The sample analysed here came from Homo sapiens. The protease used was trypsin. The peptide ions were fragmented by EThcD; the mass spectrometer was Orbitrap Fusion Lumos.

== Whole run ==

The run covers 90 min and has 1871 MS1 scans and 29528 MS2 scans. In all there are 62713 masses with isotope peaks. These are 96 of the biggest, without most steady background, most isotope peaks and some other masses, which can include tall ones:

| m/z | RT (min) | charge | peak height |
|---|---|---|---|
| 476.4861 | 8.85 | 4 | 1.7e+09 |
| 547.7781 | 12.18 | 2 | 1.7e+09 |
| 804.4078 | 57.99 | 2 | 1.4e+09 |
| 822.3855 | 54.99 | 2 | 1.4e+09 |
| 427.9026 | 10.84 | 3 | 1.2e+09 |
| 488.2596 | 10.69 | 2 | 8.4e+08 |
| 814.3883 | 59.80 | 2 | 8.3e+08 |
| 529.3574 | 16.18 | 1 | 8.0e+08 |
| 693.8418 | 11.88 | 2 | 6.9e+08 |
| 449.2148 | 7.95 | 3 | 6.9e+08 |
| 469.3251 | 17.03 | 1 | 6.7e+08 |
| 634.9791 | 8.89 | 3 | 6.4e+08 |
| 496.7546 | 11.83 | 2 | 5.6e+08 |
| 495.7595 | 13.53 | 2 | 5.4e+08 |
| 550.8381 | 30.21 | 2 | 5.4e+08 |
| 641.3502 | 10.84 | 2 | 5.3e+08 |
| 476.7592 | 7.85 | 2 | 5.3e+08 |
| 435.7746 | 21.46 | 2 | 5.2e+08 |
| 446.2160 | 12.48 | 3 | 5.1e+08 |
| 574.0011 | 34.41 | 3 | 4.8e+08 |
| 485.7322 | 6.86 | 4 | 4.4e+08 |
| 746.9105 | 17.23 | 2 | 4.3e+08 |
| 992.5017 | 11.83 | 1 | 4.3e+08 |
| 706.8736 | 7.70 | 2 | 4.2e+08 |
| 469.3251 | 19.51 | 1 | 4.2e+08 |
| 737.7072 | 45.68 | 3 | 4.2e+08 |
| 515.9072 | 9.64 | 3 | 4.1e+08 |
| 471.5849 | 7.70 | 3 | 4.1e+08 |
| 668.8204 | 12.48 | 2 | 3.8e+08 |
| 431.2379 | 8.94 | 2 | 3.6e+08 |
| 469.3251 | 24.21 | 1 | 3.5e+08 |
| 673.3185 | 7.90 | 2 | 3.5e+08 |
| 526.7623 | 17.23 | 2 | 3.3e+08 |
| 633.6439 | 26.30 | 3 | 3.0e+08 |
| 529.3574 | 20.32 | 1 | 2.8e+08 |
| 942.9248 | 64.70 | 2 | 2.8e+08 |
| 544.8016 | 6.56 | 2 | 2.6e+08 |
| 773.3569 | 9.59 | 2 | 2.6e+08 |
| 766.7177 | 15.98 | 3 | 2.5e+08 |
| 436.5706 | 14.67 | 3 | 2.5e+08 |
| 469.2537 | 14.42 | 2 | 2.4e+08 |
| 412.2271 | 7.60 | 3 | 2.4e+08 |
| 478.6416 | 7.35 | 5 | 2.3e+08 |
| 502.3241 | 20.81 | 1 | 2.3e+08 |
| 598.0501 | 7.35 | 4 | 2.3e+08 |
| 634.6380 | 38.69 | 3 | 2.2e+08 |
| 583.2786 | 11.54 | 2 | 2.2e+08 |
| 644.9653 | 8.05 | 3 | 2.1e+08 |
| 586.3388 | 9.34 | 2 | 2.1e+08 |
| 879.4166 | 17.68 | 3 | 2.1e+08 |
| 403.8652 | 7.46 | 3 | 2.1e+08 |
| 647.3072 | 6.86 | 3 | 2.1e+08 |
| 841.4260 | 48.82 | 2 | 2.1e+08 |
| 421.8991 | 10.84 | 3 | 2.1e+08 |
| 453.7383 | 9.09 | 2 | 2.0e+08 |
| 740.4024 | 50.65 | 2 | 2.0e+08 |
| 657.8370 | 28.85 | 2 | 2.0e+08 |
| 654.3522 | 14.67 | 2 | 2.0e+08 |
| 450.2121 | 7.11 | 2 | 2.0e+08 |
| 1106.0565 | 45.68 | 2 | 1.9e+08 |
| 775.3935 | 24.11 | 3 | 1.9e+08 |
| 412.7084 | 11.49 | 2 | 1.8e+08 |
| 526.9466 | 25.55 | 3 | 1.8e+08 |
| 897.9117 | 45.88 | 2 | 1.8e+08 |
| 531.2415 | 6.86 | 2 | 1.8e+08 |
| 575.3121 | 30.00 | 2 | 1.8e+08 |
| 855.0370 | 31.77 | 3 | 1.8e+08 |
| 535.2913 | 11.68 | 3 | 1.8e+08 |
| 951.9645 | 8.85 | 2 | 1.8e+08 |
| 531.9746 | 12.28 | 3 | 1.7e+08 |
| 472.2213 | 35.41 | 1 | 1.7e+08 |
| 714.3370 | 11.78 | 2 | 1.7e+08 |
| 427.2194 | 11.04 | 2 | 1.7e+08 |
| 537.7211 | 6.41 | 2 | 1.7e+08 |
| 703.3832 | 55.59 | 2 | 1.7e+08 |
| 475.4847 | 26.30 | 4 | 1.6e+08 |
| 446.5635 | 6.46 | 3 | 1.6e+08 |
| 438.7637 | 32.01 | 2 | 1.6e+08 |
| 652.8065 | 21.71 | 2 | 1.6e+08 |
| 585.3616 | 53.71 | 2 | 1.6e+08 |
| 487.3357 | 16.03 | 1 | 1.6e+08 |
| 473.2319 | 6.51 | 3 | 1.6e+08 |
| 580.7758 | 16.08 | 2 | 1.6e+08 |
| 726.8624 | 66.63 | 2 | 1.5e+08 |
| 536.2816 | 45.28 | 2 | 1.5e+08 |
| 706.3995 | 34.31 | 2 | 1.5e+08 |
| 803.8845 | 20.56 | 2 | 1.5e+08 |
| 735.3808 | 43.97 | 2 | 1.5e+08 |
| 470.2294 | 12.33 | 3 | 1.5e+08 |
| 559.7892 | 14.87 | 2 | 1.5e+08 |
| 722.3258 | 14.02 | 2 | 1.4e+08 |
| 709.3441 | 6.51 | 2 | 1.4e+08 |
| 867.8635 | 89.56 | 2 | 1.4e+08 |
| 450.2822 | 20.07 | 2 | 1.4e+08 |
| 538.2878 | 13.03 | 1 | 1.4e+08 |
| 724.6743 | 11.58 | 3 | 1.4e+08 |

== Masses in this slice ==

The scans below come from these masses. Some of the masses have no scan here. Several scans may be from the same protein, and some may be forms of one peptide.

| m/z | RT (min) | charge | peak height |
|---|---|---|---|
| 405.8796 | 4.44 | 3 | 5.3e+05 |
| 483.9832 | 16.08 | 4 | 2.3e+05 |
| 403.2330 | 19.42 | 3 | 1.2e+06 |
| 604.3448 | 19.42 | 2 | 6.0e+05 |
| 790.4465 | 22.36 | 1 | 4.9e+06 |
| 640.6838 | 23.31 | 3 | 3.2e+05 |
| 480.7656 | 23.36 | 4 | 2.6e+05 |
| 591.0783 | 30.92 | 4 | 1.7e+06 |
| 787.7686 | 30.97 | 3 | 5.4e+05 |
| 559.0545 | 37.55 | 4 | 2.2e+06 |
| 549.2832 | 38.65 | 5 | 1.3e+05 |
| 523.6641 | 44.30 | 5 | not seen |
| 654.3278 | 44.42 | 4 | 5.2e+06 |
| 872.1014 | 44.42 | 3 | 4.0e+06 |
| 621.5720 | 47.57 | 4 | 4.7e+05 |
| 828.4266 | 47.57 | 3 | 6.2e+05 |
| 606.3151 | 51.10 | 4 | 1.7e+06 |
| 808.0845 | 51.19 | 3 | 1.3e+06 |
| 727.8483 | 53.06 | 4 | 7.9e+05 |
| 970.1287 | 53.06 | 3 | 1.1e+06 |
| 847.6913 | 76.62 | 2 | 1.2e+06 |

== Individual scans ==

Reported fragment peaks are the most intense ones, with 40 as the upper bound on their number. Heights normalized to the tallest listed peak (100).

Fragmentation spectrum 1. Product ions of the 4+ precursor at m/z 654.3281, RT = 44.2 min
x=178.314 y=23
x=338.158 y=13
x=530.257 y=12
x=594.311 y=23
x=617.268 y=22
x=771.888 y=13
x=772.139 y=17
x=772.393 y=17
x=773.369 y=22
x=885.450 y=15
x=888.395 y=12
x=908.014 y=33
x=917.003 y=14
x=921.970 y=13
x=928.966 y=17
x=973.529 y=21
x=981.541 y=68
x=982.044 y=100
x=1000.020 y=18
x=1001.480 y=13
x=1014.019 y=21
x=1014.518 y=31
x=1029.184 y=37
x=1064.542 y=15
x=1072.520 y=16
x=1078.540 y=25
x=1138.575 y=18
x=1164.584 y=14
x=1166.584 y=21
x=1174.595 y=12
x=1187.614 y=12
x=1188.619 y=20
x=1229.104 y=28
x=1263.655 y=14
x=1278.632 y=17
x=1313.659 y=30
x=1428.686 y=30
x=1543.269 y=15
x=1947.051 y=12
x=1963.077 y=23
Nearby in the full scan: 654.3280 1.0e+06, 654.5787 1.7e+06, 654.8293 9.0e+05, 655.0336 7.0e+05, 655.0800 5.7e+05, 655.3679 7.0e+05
Annotation:
- 1174.595: y22^2
- 1187.614: z11
- 594.311: z11^2
- 772.393: z15^2
- 921.970: z18^2 +DLA
- 1000.020: z19^2 +R
- 1064.542: z20^2 +E
- 1166.584: z22^2 +GF
- 617.268: c5
- 773.369: c6 +R
- 888.395: c7 +D
- 1001.480: c8 +L
- 1072.520: c9 +A
- 1313.659: c12 +ALG
- 1428.686: c13 +D
- 885.450: c16^2 +KVN
- 928.966: c17^2 +S
- 1014.019: c19^2 +LG
- 1078.540: c20^2 +E
- 1164.584: c22^2 +TA
- 1229.104: c23^2 +E
- 771.888: y15-NH3^2
- 1188.619: z11+H
- 1278.632: b12-H2O
- 1014.518: c19^2+i
Top hit: HEGFERDLAALGDKVNSLGETAER - secure

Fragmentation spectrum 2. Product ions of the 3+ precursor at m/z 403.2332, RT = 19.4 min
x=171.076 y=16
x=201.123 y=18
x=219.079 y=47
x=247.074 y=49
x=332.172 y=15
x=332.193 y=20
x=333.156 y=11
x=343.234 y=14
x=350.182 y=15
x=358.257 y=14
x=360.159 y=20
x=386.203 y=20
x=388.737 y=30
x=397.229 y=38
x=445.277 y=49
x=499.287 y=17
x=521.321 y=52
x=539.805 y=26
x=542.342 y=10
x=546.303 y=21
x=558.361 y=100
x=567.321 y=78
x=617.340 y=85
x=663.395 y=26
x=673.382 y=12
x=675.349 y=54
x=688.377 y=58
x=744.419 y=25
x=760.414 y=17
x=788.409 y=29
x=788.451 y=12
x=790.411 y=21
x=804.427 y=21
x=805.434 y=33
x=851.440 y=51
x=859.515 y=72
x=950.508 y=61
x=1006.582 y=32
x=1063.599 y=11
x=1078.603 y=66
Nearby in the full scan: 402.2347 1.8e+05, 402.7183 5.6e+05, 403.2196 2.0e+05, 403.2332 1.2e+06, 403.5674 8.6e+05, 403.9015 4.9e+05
Annotation:
- 388.737: y7^2
- 358.257: z3 +VKK
- 521.321: z4 +Y
- 663.395: z6 +AA
- 859.515: z8 +VP
- 1006.582: z9 +F
- 1063.599: z10 +G
- 333.156: b3 +QGF
- 350.182: c3 +QGF
- 546.303: c5 +VP
- 617.340: c6 +A
- 688.377: c7 +A
- 851.440: c8 +Y
- 950.508: c9 +V
- 1078.603: c10 +K
- 539.805: c10^2
- 397.229: prec-H2O^3
Top hit: QGFVPAAYVKK - secure

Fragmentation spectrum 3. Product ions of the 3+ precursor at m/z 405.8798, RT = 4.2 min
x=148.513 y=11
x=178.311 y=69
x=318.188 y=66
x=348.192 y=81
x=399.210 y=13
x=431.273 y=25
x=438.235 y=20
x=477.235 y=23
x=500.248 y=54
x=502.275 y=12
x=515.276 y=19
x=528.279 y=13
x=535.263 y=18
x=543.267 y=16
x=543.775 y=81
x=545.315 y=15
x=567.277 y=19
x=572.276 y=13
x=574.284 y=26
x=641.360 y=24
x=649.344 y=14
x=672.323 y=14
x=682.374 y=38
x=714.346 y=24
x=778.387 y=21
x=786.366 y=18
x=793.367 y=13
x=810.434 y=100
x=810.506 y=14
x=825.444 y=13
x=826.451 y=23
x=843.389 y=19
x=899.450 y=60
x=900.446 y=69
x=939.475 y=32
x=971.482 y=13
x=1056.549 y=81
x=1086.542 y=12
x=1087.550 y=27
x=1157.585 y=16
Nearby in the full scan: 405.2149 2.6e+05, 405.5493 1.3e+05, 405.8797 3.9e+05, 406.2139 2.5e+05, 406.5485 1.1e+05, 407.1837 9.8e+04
Annotation:
- 535.263: z4
- 672.323: z5 +H
- 786.366: z6 +N
- 899.450: z7 +L
- 318.188: c3 +SGR
- 431.273: c4 +L
- 545.315: c5 +N
- 682.374: c6 +H
- 810.434: c7 +Q
- 939.475: c8 +E
- 1086.542: c9 +F
- 543.775: c9^2
Top hit: SGRLNHQEFK - secure

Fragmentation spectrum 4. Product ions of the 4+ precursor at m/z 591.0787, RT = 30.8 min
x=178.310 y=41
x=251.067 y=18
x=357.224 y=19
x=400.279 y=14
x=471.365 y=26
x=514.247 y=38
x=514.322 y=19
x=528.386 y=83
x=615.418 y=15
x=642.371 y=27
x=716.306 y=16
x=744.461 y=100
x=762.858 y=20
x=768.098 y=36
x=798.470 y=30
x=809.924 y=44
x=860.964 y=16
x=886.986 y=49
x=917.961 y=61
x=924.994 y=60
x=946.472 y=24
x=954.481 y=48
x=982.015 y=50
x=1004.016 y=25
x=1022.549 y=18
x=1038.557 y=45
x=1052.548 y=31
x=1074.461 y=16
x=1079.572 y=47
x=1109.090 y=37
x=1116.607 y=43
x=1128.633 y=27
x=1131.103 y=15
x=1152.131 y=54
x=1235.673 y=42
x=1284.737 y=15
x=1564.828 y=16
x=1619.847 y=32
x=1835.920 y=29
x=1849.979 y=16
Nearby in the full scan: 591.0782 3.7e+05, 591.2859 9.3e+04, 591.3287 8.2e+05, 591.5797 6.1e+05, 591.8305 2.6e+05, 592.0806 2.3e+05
Annotation:
- 954.481: y17^2
- 1004.016: y18^2 +V
- 400.279: z3 +LRK
- 514.322: z4 +N
- 798.470: z7 +GVQ
- 809.924: z14^2
- 917.961: z16^2 +SE
- 946.472: z17^2 +G
- 1052.548: z19^2 +LV
- 1109.090: z20^2 +L
- 471.365: c4
- 528.386: c5 +G
- 615.418: c6 +S
- 744.461: c7 +E
- 1022.549: c9 +DY
- 1079.572: c10 +G
- 1235.673: c11 +R
- 1564.828: c14 +DLT
- 860.964: c16^2 +GV
- 924.994: c17^2 +Q
- 982.015: c18^2 +N
- 1038.557: c19^2 +L
- 1116.607: c20^2 +R
- 1128.633: z10+H
- 1284.737: z11+H
- 1619.847: z14+H
- 1835.920: z16+H
Top hit: KLLVGSEDYGRDLTGVQNLRK - secure

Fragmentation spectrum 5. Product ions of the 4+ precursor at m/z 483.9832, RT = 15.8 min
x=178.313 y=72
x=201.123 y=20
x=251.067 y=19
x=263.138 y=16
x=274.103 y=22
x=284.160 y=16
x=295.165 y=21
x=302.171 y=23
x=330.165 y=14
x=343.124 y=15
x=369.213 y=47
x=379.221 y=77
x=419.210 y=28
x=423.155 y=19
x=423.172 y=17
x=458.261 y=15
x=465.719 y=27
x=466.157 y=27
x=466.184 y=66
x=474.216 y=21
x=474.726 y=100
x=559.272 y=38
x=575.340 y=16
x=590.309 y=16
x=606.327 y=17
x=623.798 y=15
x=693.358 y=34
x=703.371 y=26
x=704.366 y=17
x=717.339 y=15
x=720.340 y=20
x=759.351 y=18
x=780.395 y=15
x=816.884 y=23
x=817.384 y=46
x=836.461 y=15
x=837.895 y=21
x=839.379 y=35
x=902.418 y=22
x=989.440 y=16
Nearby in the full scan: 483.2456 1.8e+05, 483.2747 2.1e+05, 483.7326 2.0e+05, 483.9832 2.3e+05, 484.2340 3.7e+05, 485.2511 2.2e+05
Annotation:
- 704.366: y5
- 817.384: z6
- 816.884: z13^2
- 458.261: c3 +FHR
- 759.351: c6 +DAD
- 989.440: c8 +ET
- 559.272: c9^2 +K
- 623.798: c10^2 +E
- 837.895: c13^2 +WIE
- 902.418: c14^2 +E
- 474.216: internal DETK
Top hit: FHRDADETKEWIEEK - secure

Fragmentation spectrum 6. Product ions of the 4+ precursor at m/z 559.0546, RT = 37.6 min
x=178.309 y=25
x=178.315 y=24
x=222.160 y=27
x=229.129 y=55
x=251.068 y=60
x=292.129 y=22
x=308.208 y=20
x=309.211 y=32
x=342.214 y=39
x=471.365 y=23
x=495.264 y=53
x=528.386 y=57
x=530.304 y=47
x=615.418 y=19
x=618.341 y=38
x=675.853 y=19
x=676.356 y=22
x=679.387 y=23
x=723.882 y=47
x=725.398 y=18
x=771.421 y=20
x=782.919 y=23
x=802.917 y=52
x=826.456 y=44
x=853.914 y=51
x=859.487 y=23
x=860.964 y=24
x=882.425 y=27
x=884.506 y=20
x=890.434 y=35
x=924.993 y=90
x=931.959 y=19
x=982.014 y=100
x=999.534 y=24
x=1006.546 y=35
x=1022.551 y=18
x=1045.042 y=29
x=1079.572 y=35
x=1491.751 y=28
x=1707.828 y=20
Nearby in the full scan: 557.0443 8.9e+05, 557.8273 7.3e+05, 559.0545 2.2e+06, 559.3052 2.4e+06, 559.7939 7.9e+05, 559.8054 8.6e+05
Relative to scan 4, this peptide measures about 128.10 Da lighter. Recurring here: that scan's c4, c5, c6, c9, c10, c16^2, c17^2 and c18^2. Moved by the same mass, divided by the ion's charge: that scan's y17^2 to 890.434 (y16^2 here), z16^2 to 853.914 (z15^2 here), z17^2 to 882.425 (z16^2 here), z20^2 to 1045.042 (z19^2 here).
Annotation:
- 530.304: y4
- 890.434: y16^2
- 771.421: z7
- 884.506: z8 +L
- 999.534: z9 +D
- 853.914: z15^2
- 882.425: z16^2 +G
- 931.959: z17^2 +V
- 1045.042: z19^2 +LL
- 723.882: b13^2
- 802.917: b15^2 +TG
- 471.365: c4
- 528.386: c5 +G
- 615.418: c6 +S
- 859.487: c8 +ED
- 1022.551: c9 +Y
- 1079.572: c10 +G
- 618.341: c11^2 +R
- 675.853: c12^2 +D
- 782.919: c14^2 +LT
- 860.964: c16^2 +GV
- 924.993: c17^2 +Q
- 982.014: c18^2 +N
- 1491.751: z13+H
- 1707.828: z15+H
- 676.356: c12^2+i
Top hit: KLLVGSEDYGRDLTGVQNLR - secure

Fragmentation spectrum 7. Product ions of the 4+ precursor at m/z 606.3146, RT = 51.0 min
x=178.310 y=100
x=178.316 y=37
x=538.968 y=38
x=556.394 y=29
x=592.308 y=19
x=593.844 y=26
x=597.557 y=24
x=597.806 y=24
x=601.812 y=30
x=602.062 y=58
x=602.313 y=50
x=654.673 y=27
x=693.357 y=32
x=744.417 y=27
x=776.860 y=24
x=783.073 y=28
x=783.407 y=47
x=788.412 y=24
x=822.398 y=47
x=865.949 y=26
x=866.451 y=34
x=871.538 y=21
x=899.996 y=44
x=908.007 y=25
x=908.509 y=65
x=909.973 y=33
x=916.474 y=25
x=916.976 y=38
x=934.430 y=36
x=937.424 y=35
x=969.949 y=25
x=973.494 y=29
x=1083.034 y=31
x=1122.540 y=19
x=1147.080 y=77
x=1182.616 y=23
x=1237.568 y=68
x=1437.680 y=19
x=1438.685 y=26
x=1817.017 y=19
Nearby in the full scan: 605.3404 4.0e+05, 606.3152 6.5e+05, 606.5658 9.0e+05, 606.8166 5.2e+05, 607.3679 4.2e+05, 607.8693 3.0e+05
Annotation:
- 654.673: y18^3
- 556.394: z5
- 871.538: z8 +SVE
- 593.844: z11^2 +SLD
- 865.949: z16^2
- 916.474: z17^2 +T
- 973.494: z18^2 +N
- 592.308: c5
- 693.357: c6 +T
- 822.398: c7 +E
- 937.424: c8 +D
- 1122.540: c10 +KG
- 1237.568: c11 +D
- 1437.680: c13 +SL
- 776.860: c14^2 +D
- 934.430: c17^2 +SVE
- 969.949: c18^2 +A
- 1083.034: c20^2 +LI
- 601.812: prec-H2O^4
- 602.062: prec-NH3^4
- 602.313: prec-NH3^4+i
- 866.451: z16^2+i
- 916.976: z17^2+i
- 1438.685: c13+i
Top hit: EAFLNTEDKGDSLDSVEALIKK - probable

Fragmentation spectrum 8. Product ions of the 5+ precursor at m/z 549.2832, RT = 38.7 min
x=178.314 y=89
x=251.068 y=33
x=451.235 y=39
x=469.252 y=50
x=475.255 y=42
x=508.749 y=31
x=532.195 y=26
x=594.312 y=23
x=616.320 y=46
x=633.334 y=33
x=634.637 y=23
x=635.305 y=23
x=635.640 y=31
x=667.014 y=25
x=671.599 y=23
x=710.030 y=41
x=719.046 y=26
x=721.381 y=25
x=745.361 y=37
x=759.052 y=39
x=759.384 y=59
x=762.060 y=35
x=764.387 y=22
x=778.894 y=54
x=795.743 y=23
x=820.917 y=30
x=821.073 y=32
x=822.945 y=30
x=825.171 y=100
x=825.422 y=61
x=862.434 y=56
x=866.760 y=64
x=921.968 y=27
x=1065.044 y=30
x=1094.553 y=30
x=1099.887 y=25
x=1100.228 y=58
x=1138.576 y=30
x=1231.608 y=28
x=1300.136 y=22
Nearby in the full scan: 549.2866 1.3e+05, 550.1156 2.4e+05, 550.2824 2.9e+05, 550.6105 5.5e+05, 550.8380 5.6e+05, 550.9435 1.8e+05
Relative to scan 1, the neutral mass is about 128.10 Da heavier. The peaks in common include scan 1's z11^2 and z18^2. Moved by the same mass: that scan's c5 to 745.361 (c6 here).
Annotation:
- 862.434: y8
- 764.387: y21^3
- 594.312: z11^2
- 921.968: z18^2
- 667.014: z19^3 +R
- 710.030: z20^3 +E
- 759.052: z21^3 +F
- 821.073: z23^3 +EG
- 866.760: z24^3 +H
- 469.252: c4
- 616.320: c5 +F
- 745.361: c6 +E
- 451.235: c7^2 +R
- 508.749: c8^2 +D
- 721.381: c13^2
- 778.894: c14^2 +D
- 633.334: c17^3 +KVN
- 719.046: c20^3 +SLG
- 762.060: c21^3 +E
- 795.743: c22^3 +T
- 825.422: b15-H2O^2
- 759.384: z21^3+i
Top hit: KHEGFERDLAALGDKVNSLGETAER - secure

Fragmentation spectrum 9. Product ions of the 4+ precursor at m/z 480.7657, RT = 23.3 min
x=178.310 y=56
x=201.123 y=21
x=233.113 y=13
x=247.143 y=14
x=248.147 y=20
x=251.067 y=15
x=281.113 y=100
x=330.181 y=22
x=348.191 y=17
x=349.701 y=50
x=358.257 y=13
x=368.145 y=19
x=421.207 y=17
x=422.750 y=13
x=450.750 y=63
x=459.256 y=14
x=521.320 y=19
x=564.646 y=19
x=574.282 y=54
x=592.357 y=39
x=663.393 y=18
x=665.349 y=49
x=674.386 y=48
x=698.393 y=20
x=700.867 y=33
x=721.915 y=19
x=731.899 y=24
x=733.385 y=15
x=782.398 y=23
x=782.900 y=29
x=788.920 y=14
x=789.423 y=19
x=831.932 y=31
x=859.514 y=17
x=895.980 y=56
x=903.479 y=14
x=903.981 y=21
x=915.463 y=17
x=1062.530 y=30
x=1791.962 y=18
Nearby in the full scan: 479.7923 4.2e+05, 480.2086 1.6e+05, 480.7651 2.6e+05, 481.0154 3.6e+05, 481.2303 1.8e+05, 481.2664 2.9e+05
Relative to scan 2, this peptide measures about 712.36 Da heavier. Shared peaks include scan 2's z3, z4, z6 and z8. Moved by the same mass, divided by the ion's charge: that scan's c3 to 1062.530 (c9 here), c10^2 to 895.980 (c16^2 here).
Annotation:
- 564.646: y15^3
- 358.257: z3 +VKK
- 521.320: z4 +Y
- 592.357: z5 +A
- 663.393: z6 +A
- 859.514: z8 +VP
- 674.386: z12^2
- 731.899: z13^2 +D
- 788.920: z14^2 +N
- 421.207: b7^2
- 459.256: c4
- 574.282: c5 +D
- 915.463: c8 +RQG
- 1062.530: c9 +F
- 665.349: c12^2 +VPA
- 700.867: c13^2 +A
- 782.398: c14^2 +Y
- 831.932: c15^2 +V
- 895.980: c16^2 +K
- 201.123: a2
- 247.143: internal FV
- 782.900: c14^2+i
- 789.423: z14^2+i
Top hit: VEVNDRQGFVPAAYVKK - secure

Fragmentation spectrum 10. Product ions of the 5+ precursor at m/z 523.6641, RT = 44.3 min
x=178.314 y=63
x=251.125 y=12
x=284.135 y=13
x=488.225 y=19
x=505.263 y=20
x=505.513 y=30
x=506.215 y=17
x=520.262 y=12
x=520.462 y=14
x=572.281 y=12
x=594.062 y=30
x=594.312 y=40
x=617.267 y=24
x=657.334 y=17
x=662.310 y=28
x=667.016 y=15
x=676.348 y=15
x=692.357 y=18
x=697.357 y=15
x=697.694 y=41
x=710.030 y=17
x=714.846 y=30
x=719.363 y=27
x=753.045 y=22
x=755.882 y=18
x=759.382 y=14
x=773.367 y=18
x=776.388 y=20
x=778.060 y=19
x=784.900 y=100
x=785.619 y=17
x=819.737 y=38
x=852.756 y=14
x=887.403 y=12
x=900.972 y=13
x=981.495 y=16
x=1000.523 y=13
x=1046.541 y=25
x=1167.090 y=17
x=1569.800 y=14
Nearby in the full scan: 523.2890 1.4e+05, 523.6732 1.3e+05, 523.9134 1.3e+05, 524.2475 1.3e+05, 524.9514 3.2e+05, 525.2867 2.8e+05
Same neutral mass as scan 1, at another charge and at about the same time. Shared peaks include that scan's c5, c6 and z11^2.
Annotation:
- 662.310: y6
- 759.382: z7
- 594.312: z11^2
- 667.016: z19^3
- 710.030: z20^3 +E
- 778.060: z22^3 +GF
- 284.135: c2 +HE
- 488.225: c4 +GF
- 617.267: c5 +E
- 773.367: c6 +R
- 572.281: c10^2
- 657.334: c12^2 +LG
- 714.846: c13^2 +D
- 676.348: c19^3
- 719.363: c20^3 +E
- 753.045: c21^3 +T
- 819.737: c23^3 +AE
- 520.262: prec-NH3^5
- 520.462: prec-NH3^5+i
Top hit: HEGFERDLAALGDKVNSLGETAER - secure

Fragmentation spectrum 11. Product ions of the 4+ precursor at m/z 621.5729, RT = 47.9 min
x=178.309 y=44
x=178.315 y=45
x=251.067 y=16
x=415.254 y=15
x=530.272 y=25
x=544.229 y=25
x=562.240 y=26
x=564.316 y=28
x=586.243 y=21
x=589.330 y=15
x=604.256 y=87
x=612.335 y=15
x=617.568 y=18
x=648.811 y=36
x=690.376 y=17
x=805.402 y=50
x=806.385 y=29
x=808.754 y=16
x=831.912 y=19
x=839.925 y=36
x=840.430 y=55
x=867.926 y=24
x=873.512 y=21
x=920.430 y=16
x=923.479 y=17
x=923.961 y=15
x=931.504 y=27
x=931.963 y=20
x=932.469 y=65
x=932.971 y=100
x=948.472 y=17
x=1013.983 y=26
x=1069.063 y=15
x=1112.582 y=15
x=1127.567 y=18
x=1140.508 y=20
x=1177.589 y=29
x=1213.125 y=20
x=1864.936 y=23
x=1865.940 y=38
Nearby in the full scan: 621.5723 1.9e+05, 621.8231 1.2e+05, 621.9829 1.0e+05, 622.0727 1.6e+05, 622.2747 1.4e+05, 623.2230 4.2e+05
Annotation:
- 873.512: z8
- 840.430: z15^2
- 948.472: z17^2 +TD
- 1069.063: z19^2 +LK
- 1112.582: z20^2 +S
- 562.240: b10^2
- 589.330: c5
- 690.376: c6 +T
- 805.402: c7 +D
- 920.430: c8 +D
- 1140.508: c10 +YG
- 648.811: c11^2 +R
- 806.385: c14^2 +DLS
- 1013.983: c18^2
- 1177.589: c21^2 +LLT
- 839.925: y15-NH3^2
Top hit: ENSLKTDDYGRDLSSVQTLLTK - secure

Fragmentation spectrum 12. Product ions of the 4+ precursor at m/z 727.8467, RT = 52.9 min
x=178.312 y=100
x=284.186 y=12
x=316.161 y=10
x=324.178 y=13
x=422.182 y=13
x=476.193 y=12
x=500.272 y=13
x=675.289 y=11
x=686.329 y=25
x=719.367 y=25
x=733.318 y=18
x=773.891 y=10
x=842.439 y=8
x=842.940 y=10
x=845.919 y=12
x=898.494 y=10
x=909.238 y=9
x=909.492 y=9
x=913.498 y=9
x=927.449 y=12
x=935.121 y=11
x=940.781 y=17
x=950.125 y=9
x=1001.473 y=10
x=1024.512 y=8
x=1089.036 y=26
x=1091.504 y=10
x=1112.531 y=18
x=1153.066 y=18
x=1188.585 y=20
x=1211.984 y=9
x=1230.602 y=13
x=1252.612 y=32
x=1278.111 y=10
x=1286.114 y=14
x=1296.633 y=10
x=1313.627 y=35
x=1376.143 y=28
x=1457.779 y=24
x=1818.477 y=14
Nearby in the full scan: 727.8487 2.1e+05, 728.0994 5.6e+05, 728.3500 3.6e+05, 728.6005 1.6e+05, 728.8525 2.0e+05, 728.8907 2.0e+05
Annotation:
- 422.182: y3 +SC[Carbamidomethyl]R
- 773.891: y13^2
- 845.919: y15^2 +GS
- 927.449: y16^2 +Y
- 1286.114: y23^2
- 733.318: z6
- 1112.531: z20^2
- 1278.111: z23^2 +LMS
- 1313.627: z24^2 +A
- 686.329: c6
- 1001.473: c9 +DLS
- 1024.512: c19^2
- 1089.036: c20^2 +E
- 1153.066: c21^2 +Q
- 1188.585: c22^2 +A
- 1252.612: c23^2 +Q
- 1376.143: c25^2 +SC[Carbamidomethyl]
Top hit: HEALMSDLSAYGSSIQALREQAQSC[Carbamidomethyl]R - secure

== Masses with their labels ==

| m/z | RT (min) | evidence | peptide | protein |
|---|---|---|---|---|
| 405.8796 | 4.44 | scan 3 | SGRLNHQEFK | SPTAN1 |
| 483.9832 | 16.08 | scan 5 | FHRDADETKEWIEEK | SPTAN1 |
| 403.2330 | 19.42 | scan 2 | QGFVPAAYVKK | SPTAN1 |
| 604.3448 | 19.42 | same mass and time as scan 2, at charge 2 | QGFVPAAYVKK | SPTAN1 |
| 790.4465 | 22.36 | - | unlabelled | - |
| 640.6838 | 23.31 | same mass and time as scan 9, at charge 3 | VEVNDRQGFVPAAYVKK | SPTAN1 |
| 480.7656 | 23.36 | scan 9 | VEVNDRQGFVPAAYVKK | SPTAN1 |
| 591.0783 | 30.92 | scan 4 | KLLVGSEDYGRDLTGVQNLRK | SPTAN1 |
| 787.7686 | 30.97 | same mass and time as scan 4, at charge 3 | KLLVGSEDYGRDLTGVQNLRK | SPTAN1 |
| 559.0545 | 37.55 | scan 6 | KLLVGSEDYGRDLTGVQNLR | SPTAN1 |
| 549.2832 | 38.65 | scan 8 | KHEGFERDLAALGDKVNSLGETAER | SPTAN1 |
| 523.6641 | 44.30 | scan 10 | HEGFERDLAALGDKVNSLGETAER | SPTAN1 |
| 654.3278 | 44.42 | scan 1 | HEGFERDLAALGDKVNSLGETAER | SPTAN1 |
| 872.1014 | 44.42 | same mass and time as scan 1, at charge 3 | HEGFERDLAALGDKVNSLGETAER | SPTAN1 |
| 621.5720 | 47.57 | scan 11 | ENSLKTDDYGRDLSSVQTLLTK | SPTAN1 |
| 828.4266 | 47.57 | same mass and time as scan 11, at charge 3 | ENSLKTDDYGRDLSSVQTLLTK | SPTAN1 |
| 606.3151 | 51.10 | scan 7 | EAFLNTEDKGDSLDSVEALIKK | SPTAN1 |
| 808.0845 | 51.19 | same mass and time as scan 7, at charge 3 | EAFLNTEDKGDSLDSVEALIKK | SPTAN1 |
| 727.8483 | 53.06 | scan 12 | HEALMSDLSAYGSSIQALREQAQSC[Carbamidomethyl]R | SPTAN1 |
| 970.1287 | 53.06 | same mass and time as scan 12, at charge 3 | HEALMSDLSAYGSSIQALREQAQSC[Carbamidomethyl]R | SPTAN1 |
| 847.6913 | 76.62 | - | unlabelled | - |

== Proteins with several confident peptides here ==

- Scans 1, 2, 3, 4, 5, 6, 7, 8, 9, 10, 11 and 12: 11 peptides of Spectrin alpha chain, non-erythrocytic 1 (SPTAN1, Q13813). These scans cover residues 932-957, 1007-1023, 1238-1252, 1274-1298, 1465-1486, 1784-1804, 1996-2017 and 2340-2349 of its 2472 residues.